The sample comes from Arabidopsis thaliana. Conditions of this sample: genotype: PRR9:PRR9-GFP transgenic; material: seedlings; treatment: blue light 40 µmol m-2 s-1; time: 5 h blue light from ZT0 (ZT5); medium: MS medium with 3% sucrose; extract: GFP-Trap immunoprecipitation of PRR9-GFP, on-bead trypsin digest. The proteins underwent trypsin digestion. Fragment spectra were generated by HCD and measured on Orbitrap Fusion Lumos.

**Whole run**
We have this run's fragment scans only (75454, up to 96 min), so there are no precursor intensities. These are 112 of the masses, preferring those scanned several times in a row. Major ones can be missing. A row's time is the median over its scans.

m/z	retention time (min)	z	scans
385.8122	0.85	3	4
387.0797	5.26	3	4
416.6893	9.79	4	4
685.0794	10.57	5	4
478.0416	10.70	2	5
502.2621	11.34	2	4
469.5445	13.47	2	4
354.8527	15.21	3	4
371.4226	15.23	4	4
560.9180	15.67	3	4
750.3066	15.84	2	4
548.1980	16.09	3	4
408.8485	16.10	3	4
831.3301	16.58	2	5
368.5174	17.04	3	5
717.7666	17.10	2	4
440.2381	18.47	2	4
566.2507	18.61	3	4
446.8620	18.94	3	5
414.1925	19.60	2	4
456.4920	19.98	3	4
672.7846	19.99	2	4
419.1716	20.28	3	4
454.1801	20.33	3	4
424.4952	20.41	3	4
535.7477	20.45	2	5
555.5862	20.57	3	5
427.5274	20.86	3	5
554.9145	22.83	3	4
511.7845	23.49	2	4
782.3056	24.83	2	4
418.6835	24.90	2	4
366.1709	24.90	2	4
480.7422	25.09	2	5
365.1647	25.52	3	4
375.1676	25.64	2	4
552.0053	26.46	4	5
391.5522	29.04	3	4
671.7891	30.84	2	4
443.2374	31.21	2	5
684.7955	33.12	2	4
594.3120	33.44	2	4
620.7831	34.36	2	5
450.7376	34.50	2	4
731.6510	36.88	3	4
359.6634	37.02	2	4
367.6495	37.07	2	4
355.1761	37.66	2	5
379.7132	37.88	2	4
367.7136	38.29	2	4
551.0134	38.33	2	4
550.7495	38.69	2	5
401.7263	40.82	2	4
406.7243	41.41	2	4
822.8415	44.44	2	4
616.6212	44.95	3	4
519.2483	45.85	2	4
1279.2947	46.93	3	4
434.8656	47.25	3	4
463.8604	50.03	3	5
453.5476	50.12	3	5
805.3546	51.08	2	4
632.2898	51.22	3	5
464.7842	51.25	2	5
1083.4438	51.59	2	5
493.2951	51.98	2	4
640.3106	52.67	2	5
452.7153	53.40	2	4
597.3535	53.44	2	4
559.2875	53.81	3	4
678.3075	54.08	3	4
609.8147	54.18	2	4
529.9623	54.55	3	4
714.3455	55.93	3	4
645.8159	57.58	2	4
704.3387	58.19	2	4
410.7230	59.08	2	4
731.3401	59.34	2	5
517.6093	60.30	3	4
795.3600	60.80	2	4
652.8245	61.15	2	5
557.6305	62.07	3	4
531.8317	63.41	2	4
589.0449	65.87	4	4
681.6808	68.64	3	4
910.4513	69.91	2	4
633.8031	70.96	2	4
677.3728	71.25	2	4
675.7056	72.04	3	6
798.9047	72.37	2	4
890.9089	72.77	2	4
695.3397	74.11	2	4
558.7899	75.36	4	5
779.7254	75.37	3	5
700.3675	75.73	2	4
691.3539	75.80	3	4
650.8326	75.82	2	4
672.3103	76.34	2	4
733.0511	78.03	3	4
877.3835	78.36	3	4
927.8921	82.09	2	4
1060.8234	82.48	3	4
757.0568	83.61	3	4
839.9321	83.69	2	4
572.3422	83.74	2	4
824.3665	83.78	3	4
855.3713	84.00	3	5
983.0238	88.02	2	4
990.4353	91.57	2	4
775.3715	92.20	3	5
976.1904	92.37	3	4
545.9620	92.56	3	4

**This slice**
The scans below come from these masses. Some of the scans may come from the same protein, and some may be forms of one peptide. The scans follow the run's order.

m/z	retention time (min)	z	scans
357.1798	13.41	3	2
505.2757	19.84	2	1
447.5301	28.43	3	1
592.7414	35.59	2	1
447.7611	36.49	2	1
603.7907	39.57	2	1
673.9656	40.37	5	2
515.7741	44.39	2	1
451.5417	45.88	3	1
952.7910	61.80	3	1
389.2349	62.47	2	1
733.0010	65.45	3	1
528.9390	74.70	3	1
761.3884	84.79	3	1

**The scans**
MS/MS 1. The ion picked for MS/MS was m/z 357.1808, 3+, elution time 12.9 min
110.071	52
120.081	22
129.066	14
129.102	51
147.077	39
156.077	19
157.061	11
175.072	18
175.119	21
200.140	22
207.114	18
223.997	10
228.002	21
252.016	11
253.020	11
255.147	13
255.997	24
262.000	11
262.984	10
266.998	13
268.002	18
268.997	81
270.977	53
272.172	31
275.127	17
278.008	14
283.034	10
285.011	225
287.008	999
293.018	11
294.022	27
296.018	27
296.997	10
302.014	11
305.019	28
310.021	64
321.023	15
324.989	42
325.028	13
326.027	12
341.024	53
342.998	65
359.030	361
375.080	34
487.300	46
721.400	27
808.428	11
Fragment annotation: 175.119 -> y1 +R | 272.172 -> y2 +P | 487.300 -> y4 +SK | 721.400 -> y6 +SF | 808.428 -> y7 +S | 175.072 -> b2 +SS | 255.147 -> y2-NH3 | 157.061 -> b2-H2O | 147.077 -> a2 | 120.081 -> imm(F)
Putative IDs:
  SSSSSFSKPR, high, 90%

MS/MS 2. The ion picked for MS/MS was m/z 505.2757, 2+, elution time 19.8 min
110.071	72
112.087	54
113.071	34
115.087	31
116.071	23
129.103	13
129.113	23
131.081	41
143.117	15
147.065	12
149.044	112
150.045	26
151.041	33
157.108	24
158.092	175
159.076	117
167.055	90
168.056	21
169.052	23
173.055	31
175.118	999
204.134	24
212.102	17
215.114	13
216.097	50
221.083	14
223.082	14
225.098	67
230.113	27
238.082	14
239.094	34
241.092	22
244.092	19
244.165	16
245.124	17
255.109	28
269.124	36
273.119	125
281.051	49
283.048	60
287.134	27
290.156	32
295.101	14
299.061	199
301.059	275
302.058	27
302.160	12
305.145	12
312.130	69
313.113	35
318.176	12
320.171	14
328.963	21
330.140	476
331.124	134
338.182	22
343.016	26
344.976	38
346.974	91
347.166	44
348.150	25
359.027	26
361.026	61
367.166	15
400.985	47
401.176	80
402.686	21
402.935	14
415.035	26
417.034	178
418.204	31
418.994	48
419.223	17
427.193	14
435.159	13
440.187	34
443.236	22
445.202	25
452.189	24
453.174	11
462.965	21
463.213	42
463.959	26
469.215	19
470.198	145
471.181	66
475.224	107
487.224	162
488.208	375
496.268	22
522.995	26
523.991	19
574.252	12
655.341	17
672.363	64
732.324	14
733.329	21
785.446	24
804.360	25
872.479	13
Fragment annotation: 204.134 -> y2 +GK | 318.176 -> y3 +N | 419.223 -> y4 +T | 672.363 -> y7 +PGV | 785.446 -> y8 +L | 872.479 -> y9 +S | 225.098 -> b2 +HS | 338.182 -> b3 +L | 129.103 -> y1-H2O | 655.341 -> y7-NH3 | 320.171 -> b3-H2O | 496.268 -> p-H2O^2 | 110.071 -> imm(H)
Putative IDs:
  HSLPGVTNGK, high, 90%

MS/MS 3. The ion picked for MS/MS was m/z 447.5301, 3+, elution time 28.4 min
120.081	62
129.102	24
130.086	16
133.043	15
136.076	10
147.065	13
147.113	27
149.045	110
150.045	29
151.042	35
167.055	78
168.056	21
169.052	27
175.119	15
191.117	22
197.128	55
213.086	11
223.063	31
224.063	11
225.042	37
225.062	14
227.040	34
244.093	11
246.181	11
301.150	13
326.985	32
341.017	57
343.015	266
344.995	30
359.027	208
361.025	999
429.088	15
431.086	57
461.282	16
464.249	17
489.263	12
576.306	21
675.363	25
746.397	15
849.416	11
Fragment annotation: 175.119 -> y1 +R | 461.282 -> y4 +GTK | 576.306 -> y5 +D | 849.416 -> y7 +C[Carbamidomethyl]I | 133.043 -> a1
Putative IDs:
  C[Carbamidomethyl]EAMC[Carbamidomethyl]IDGTKR, high, 90%

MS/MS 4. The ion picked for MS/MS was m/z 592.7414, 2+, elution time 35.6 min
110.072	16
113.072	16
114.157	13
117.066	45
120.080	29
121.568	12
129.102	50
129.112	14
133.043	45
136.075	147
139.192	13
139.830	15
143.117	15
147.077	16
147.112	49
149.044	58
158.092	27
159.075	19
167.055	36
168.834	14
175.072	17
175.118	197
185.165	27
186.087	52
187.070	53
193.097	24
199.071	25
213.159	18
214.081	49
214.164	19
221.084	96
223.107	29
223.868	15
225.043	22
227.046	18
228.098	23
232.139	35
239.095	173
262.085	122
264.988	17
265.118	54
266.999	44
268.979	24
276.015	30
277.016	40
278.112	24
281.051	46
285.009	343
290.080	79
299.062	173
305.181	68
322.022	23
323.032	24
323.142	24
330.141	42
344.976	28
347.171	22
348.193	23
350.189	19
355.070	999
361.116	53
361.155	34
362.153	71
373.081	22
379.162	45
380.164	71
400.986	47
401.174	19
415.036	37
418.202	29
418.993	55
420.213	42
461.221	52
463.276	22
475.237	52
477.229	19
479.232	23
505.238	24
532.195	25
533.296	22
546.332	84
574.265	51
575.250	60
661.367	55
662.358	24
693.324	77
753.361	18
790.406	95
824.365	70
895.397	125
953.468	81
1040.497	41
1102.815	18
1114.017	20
Against scan 3, the neutral mass is about 156.10 Da lighter. Moved by the same mass: scan 3's y4 to 305.181 (y3 here), y5 to 420.213 (y4 here), y7 to 693.324 (y6 here).
Fragment annotation: 147.112 -> y1 +K | 305.181 -> y3 +GT | 420.213 -> y4 +D | 533.296 -> y5 +I | 693.324 -> y6 +C[Carbamidomethyl] | 347.171 -> y6^2 | 824.365 -> y7 +M | 895.397 -> y8 +A | 290.080 -> b2 +C[Carbamidomethyl]E | 361.116 -> b3 +A | 129.102 -> y1-H2O | 133.043 -> a1 | 262.085 -> a2
Putative IDs:
  C[Carbamidomethyl]EAMC[Carbamidomethyl]IDGTK, high, 90%

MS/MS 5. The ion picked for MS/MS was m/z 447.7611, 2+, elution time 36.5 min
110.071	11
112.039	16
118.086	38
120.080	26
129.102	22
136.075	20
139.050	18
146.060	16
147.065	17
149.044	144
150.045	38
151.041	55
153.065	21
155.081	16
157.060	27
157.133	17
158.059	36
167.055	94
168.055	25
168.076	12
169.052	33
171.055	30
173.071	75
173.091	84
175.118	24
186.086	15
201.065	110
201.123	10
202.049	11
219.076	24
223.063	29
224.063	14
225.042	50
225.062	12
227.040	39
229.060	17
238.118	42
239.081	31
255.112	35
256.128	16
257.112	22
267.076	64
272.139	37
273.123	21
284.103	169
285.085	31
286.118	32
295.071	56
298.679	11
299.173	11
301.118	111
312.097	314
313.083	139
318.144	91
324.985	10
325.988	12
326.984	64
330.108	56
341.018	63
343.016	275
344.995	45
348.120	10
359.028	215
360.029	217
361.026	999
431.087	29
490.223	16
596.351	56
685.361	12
Fragment annotation: 175.118 -> y1 +R | 596.351 -> y6 | 298.679 -> y6^2 | 186.086 -> b2 +QG | 299.173 -> b3 +I | 168.076 -> b2-H2O
Putative IDs:
  QGIPAGPVR, high, 85%

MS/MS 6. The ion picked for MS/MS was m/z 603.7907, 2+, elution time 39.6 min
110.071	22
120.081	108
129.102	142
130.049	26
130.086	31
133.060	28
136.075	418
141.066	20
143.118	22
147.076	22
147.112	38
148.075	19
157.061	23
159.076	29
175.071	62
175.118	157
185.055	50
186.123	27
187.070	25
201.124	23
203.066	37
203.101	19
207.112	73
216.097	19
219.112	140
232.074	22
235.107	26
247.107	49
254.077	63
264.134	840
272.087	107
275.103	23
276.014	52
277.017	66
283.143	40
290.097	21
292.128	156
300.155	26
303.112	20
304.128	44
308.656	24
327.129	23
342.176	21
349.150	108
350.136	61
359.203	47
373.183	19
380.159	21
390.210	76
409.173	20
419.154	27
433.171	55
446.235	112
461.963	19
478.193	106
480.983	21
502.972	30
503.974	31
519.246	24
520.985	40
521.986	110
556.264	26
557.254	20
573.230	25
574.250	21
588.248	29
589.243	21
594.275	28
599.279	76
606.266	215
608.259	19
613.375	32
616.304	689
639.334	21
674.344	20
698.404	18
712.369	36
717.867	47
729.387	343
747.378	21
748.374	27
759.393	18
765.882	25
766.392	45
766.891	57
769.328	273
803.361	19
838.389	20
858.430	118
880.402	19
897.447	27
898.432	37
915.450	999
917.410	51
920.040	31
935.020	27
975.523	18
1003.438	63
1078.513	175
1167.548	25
Fragment annotation: 175.118 -> y1 +R | 390.210 -> y3 +NT | 519.246 -> y4 +E | 616.304 -> y5 +P | 308.656 -> y5^2 | 729.387 -> y6 +L | 858.430 -> y7 +E | 915.450 -> y8 +G | 1078.513 -> y9 +Y | 292.128 -> b2 +[Carbamidomethyl]-AY | 349.150 -> b3 +G | 478.193 -> b4 +E | 373.183 -> y3-NH3 | 599.279 -> y5-NH3 | 897.447 -> y8-H2O | 898.432 -> y8-NH3 | 264.134 -> a2 | 159.076 -> int(GE-CO) | 187.070 -> int(GE) | 216.097 -> int(NT) | 300.155 -> int(GEL) | 350.136 -> int(YGE) | 136.075 -> imm(Y)
Putative IDs:
  [Carbamidomethyl]-AYGELPENTR, moderate, 70%

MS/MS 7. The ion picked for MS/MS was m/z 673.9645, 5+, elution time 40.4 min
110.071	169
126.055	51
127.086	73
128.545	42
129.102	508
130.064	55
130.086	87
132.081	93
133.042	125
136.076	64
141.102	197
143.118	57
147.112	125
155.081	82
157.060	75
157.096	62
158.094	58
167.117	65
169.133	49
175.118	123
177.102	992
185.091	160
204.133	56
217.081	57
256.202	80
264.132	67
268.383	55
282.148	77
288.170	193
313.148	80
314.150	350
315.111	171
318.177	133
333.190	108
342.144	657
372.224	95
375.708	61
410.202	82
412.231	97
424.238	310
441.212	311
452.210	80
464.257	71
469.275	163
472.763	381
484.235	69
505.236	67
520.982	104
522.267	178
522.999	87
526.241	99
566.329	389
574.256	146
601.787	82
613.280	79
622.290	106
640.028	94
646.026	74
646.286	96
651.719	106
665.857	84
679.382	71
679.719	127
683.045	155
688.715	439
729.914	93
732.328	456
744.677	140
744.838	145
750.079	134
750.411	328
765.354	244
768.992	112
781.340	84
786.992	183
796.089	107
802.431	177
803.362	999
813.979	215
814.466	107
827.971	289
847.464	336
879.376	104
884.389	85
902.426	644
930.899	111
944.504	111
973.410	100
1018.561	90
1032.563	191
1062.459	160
Fragment annotation: 147.112 -> y1 +K | 372.224 -> y3 +PQ | 469.275 -> y4 +P | 566.329 -> y5 +P | 750.411 -> y7 +PS | 375.708 -> y7^2 | 847.464 -> y8 +P | 424.238 -> y8^2 | 944.504 -> y9 +P | 472.763 -> y9^2 | 1018.561 -> y20^2 | 412.231 -> b4 | 665.857 -> b12^2 | 729.914 -> b13^2 +K | 827.971 -> b15^2 +PV | 646.026 -> b18^3 +PPS | 1032.563 -> b19^2 +Q | 688.715 -> b19^3 | 750.079 -> b21^3 +PS | 129.102 -> y1-H2O | 130.086 -> y1-NH3 | 318.177 -> y6-H2O^2 | 464.257 -> y9-NH3^2 | 313.148 -> int(PSQ) | 410.202 -> int(PPSQ)
Putative IDs:
  RPSAPPTLREPQKPVPPSQPSSSPPPSPPPQK, high, 90%

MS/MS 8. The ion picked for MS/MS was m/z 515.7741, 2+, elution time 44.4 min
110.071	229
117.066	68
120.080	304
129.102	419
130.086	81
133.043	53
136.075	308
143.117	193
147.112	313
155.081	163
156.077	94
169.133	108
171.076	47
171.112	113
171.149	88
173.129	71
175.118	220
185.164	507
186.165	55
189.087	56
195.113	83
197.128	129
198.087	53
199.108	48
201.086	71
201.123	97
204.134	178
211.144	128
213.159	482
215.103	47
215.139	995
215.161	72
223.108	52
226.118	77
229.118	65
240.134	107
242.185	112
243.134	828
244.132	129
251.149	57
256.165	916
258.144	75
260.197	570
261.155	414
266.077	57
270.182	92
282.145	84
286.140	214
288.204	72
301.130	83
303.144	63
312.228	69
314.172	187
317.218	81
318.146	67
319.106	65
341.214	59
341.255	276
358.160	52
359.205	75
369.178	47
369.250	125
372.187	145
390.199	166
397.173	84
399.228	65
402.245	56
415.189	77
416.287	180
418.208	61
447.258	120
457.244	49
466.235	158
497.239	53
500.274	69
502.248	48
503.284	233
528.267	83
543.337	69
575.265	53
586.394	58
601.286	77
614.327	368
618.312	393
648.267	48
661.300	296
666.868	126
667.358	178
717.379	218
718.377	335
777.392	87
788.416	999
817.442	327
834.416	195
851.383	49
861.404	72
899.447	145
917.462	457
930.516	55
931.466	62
Fragment annotation: 147.112 -> y1 +K | 261.155 -> y2 +N | 390.199 -> y3 +E | 503.284 -> y4 +L | 618.312 -> y5 +D | 717.379 -> y6 +V | 788.416 -> y7 +A | 917.462 -> y8 +E | 243.134 -> b2 +IE | 314.172 -> b3 +A | 528.267 -> b5 +VD | 129.102 -> y1-H2O | 130.086 -> y1-NH3 | 244.132 -> y2-NH3 | 372.187 -> y3-H2O | 601.286 -> y5-NH3 | 899.447 -> y8-H2O | 215.139 -> a2 | 500.274 -> a5 | 286.140 -> int(AVD) | 358.160 -> int(DLE)
Putative IDs:
  IEAVDLENK, very high, 99%

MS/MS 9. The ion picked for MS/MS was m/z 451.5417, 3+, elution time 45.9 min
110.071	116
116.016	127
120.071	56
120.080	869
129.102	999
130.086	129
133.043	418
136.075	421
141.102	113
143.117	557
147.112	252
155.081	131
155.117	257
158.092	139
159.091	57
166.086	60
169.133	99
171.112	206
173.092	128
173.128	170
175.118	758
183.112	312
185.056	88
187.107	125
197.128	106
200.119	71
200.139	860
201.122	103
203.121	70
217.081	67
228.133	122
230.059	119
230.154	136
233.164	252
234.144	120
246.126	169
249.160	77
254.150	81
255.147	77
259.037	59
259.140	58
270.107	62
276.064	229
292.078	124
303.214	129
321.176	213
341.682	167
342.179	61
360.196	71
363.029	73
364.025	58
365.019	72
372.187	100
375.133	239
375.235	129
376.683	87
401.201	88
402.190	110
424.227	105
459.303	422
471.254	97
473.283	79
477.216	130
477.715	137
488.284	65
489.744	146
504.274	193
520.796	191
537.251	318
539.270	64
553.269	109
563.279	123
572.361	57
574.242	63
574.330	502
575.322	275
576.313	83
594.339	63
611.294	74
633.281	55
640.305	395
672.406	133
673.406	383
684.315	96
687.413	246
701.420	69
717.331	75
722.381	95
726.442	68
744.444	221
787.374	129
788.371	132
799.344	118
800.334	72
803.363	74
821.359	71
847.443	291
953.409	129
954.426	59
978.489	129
Fragment annotation: 175.118 -> y1 +R | 303.214 -> y2 +K | 459.303 -> y4 +GV | 230.154 -> y4^2 | 574.330 -> y5 +D | 687.413 -> y6 +I | 847.443 -> y7 +C[Carbamidomethyl] | 424.227 -> y7^2 | 978.489 -> y8 +M | 489.744 -> y8^2 | 276.064 -> b2 +C[Carbamidomethyl]D | 375.133 -> b3 +V | 158.092 -> y1-NH3 | 133.043 -> a1
Putative IDs:
  C[Carbamidomethyl]DVMC[Carbamidomethyl]IDGVKR, very high, 99%

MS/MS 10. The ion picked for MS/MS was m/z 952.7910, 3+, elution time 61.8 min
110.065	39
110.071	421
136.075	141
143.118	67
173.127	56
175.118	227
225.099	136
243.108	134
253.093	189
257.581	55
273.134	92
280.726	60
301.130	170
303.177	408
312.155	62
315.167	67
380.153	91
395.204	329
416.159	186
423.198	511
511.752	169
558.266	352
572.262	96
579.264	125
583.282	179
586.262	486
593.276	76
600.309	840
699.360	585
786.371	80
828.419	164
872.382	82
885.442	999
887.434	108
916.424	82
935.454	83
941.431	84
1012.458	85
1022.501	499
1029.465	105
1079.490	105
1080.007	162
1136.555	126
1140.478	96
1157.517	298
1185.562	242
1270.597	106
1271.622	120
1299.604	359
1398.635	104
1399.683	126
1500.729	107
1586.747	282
Fragment annotation: 175.118 -> y1 +R | 303.177 -> y2 +Q | 600.309 -> y5 +PAE | 828.419 -> y7 +EV | 885.442 -> y8 +G | 1022.501 -> y9 +H | 511.752 -> y9^2 | 1185.562 -> y10 +Y | 593.276 -> y10^2 | 1299.604 -> y11 +N | 1586.747 -> y14 +STV | 423.198 -> b4 | 586.262 -> b5 +Y | 786.371 -> b7 +LS | 1029.465 -> b9 +EN | 1157.517 -> b10 +Q | 579.264 -> b10^2 | 1270.597 -> b11 +I | 1079.490 -> b19^2 | 583.282 -> y5-NH3 | 1140.478 -> b10-NH3 | 143.118 -> a2 | 395.204 -> a4 | 558.266 -> a5 | 225.099 -> int(DH-CO) | 243.108 -> int(NQ) | 253.093 -> int(DH) | 273.134 -> int(HY-CO) | 301.130 -> int(HY) | 315.167 -> int(TVN) | 416.159 -> int(DHY) | 110.071 -> imm(H) | 136.075 -> imm(Y)
Putative IDs:
  AVDHYLSENQISTVNYHGEVPAEQR, very high, 99%

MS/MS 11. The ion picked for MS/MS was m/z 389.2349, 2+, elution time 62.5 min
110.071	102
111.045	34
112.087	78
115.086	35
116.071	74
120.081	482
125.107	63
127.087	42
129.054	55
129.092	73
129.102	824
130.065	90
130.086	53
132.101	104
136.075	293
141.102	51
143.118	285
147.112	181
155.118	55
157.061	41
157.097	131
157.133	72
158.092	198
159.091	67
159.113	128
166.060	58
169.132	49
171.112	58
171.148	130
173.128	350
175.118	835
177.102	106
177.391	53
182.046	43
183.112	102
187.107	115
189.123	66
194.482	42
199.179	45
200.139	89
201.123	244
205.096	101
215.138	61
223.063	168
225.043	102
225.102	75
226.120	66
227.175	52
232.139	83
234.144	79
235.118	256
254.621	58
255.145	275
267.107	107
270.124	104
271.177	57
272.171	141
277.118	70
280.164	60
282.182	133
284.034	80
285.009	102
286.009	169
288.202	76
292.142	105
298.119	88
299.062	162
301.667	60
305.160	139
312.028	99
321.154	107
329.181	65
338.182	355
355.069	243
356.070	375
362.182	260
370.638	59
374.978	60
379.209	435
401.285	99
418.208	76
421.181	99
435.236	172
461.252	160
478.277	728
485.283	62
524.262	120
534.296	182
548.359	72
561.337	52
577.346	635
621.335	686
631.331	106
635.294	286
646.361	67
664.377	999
Fragment annotation: 175.118 -> y1 +R | 379.209 -> y3 +GF | 478.277 -> y4 +V | 577.346 -> y5 +V | 664.377 -> y6 +S | 201.123 -> b2 +LS | 158.092 -> y1-NH3 | 305.160 -> y2-NH3 | 362.182 -> y3-NH3 | 461.252 -> y4-NH3 | 646.361 -> y6-H2O | 183.112 -> b2-H2O | 282.182 -> b3-H2O | 173.128 -> a2 | 112.087 -> imm(R-NH3) | 120.081 -> imm(F)
Putative IDs:
  LSVVGFR, high, 95%

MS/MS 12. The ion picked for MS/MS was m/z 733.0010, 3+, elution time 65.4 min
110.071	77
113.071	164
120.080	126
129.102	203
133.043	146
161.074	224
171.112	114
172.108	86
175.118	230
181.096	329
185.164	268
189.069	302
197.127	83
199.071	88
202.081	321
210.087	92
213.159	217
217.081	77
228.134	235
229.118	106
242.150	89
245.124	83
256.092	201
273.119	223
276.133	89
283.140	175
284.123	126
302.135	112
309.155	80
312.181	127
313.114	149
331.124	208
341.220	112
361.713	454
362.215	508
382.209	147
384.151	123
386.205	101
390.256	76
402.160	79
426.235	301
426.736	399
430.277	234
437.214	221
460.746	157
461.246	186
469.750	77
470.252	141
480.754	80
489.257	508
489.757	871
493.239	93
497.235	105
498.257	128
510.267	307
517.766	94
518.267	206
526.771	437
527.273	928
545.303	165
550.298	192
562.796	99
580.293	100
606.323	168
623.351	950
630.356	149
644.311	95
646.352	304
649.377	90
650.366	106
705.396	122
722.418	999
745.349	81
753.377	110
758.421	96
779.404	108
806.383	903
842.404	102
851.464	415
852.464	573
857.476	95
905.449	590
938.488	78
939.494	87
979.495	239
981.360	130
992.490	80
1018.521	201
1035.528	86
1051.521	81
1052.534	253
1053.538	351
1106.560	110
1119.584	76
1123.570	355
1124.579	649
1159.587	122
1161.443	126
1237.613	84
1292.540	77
Fragment annotation: 175.118 -> y1 +R | 430.277 -> y4 +LAA | 545.303 -> y5 +D | 646.352 -> y6 +T | 806.383 -> y7 +C[Carbamidomethyl] | 905.449 -> y8 +V | 1018.521 -> y9 +L | 1119.584 -> y10 +T | 981.360 -> b8 | 1292.540 -> b11 +PTL | 402.160 -> b7-H2O^2 | 1161.443 -> b10-H2O | 120.080 -> imm(F) | 133.043 -> imm(C(cam))
Putative IDs:
  FKDEEGDC[Carbamidomethyl]PTLVC[Carbamidomethyl]TDLAAR, high, 90%

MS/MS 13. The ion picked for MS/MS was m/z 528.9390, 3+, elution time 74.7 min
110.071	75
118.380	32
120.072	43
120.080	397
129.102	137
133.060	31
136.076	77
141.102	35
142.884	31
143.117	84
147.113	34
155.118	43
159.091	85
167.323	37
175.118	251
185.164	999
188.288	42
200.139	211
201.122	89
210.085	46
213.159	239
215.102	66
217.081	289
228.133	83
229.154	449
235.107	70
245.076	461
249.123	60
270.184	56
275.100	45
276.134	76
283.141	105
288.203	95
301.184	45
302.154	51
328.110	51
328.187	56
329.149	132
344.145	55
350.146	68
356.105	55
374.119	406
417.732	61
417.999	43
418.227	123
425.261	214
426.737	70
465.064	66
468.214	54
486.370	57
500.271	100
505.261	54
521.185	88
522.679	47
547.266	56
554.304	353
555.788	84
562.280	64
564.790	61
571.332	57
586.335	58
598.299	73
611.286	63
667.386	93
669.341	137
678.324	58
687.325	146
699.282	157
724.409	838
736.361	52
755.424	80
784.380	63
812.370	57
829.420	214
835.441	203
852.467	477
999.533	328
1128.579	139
Fragment annotation: 175.118 -> y1 +R | 288.203 -> y2 +L | 425.261 -> y3 +H | 554.304 -> y4 +E | 667.386 -> y5 +I | 724.409 -> y6 +G | 852.467 -> y7 +Q | 426.737 -> y7^2 | 999.533 -> y8 +F | 500.271 -> y8^2 | 1128.579 -> y9 +E | 564.790 -> y9^2 | 736.361 -> y12^2 +VDE | 213.159 -> b2 +LV | 328.187 -> b3 +D | 835.441 -> y7-NH3 | 417.732 -> y7-H2O^2 | 418.227 -> y7-NH3^2 | 555.788 -> y9-H2O^2 | 185.164 -> a2 | 215.102 -> int(VD) | 217.081 -> int(DE-CO) | 245.076 -> int(DE) | 276.134 -> int(FQ) | 344.145 -> int(VDE) | 356.105 -> int(DEE-H2O) | 374.119 -> int(DEE) | 521.185 -> int(DEEF) | 110.071 -> imm(H) | 120.080 -> imm(F)
Putative IDs:
  LVDEEFQGIEHLR, very high, 99%

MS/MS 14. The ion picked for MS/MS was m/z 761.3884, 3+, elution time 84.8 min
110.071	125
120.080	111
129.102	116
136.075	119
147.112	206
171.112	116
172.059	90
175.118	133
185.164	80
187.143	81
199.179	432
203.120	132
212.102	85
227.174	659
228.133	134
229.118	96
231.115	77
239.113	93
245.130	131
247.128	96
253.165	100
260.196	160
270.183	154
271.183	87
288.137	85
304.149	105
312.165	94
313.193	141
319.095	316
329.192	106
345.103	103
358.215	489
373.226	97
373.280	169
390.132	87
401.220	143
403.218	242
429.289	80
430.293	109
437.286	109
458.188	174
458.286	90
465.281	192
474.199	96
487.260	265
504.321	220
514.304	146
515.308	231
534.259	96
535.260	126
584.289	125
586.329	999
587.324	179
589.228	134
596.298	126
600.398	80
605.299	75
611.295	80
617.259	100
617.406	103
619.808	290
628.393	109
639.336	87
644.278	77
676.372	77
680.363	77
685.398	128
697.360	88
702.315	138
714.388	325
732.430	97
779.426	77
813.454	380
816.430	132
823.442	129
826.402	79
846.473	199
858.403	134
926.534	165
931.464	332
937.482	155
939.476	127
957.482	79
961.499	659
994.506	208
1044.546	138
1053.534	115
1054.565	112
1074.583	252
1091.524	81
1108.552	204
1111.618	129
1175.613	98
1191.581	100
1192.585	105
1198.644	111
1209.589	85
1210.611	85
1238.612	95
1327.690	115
Fragment annotation: 175.118 -> y1 +R | 329.192 -> y3 +PG | 487.260 -> y5 +GT | 586.329 -> y6 +V | 685.398 -> y7 +V | 816.430 -> y8 +M | 931.464 -> y9 +D | 1044.546 -> y10 +I | 826.402 -> b7 | 1053.534 -> b9 +LN | 584.289 -> b10^2 +N | 1238.612 -> b11 +A | 619.808 -> b11^2 | 312.165 -> y3-NH3 | 253.165 -> b2-NH3 | 611.295 -> b11-NH3^2 | 1210.611 -> a11
Putative IDs:
  IRPQEDSLNNAIDMVVGTPGR, very high, 99%
Likely also present: IITHPNFNGNTLDNDIMLIK (3+), giving 147.112 -> y1 | 227.174 -> b2 | 260.196 -> y2 | 373.280 -> y3 | 465.281 -> b4 | 504.321 -> y4 | 617.406 -> y5 | 676.372 -> b6 | 732.430 -> y6 | 823.442 -> b7 | 846.473 -> y7 | 937.482 -> b8 | 961.499 -> y8 | 994.506 -> b9 | 1074.583 -> y9 | 1108.552 -> b10

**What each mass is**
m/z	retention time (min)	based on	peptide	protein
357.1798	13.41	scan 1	SSSSSFSKPR	RH39
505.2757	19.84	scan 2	HSLPGVTNGK	IQD32
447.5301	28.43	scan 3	C[Carbamidomethyl]EAMC[Carbamidomethyl]IDGTKR	a variant or close relative of MXH1.2
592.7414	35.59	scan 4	C[Carbamidomethyl]EAMC[Carbamidomethyl]IDGTK	a variant or close relative of MXH1.2
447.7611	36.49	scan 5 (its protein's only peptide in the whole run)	QGIPAGPVR	Ribosomal RNA processing protein 1 homolog (A0A178U9N3) (rests on one peptide)
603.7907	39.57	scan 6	[Carbamidomethyl]-AYGELPENTR (uncertain)	MXH1.2, if the peptide is right
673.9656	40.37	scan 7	RPSAPPTLREPQKPVPPSQPSSSPPPSPPPQK	OHP2
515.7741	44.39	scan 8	IEAVDLENK	MLP423
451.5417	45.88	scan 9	C[Carbamidomethyl]DVMC[Carbamidomethyl]IDGVKR	MXH1.2
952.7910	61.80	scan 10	AVDHYLSENQISTVNYHGEVPAEQR	RH39
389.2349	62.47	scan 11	LSVVGFR	RH39
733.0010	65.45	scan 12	FKDEEGDC[Carbamidomethyl]PTLVC[Carbamidomethyl]TDLAAR	RH39
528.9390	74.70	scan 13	LVDEEFQGIEHLR	RH39
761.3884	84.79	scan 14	IRPQEDSLNNAIDMVVGTPGR	RH39

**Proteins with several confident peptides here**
- Scans 1, 10, 11, 12, 13 and 14: 6 peptides of DEAD-box ATP-dependent RNA helicase 39 (RH39, Q56X76). These scans cover residues 229-249, 319-331, 385-409, 416-434, 556-565 and 606-612 of its 621 residues.
- Scans 3, 4 and 9: 3 peptides of Eukaryotic translation initiation factor 4C (MXH1.2, F4K1D3) or of its close relatives. Scan 6 may belong here too.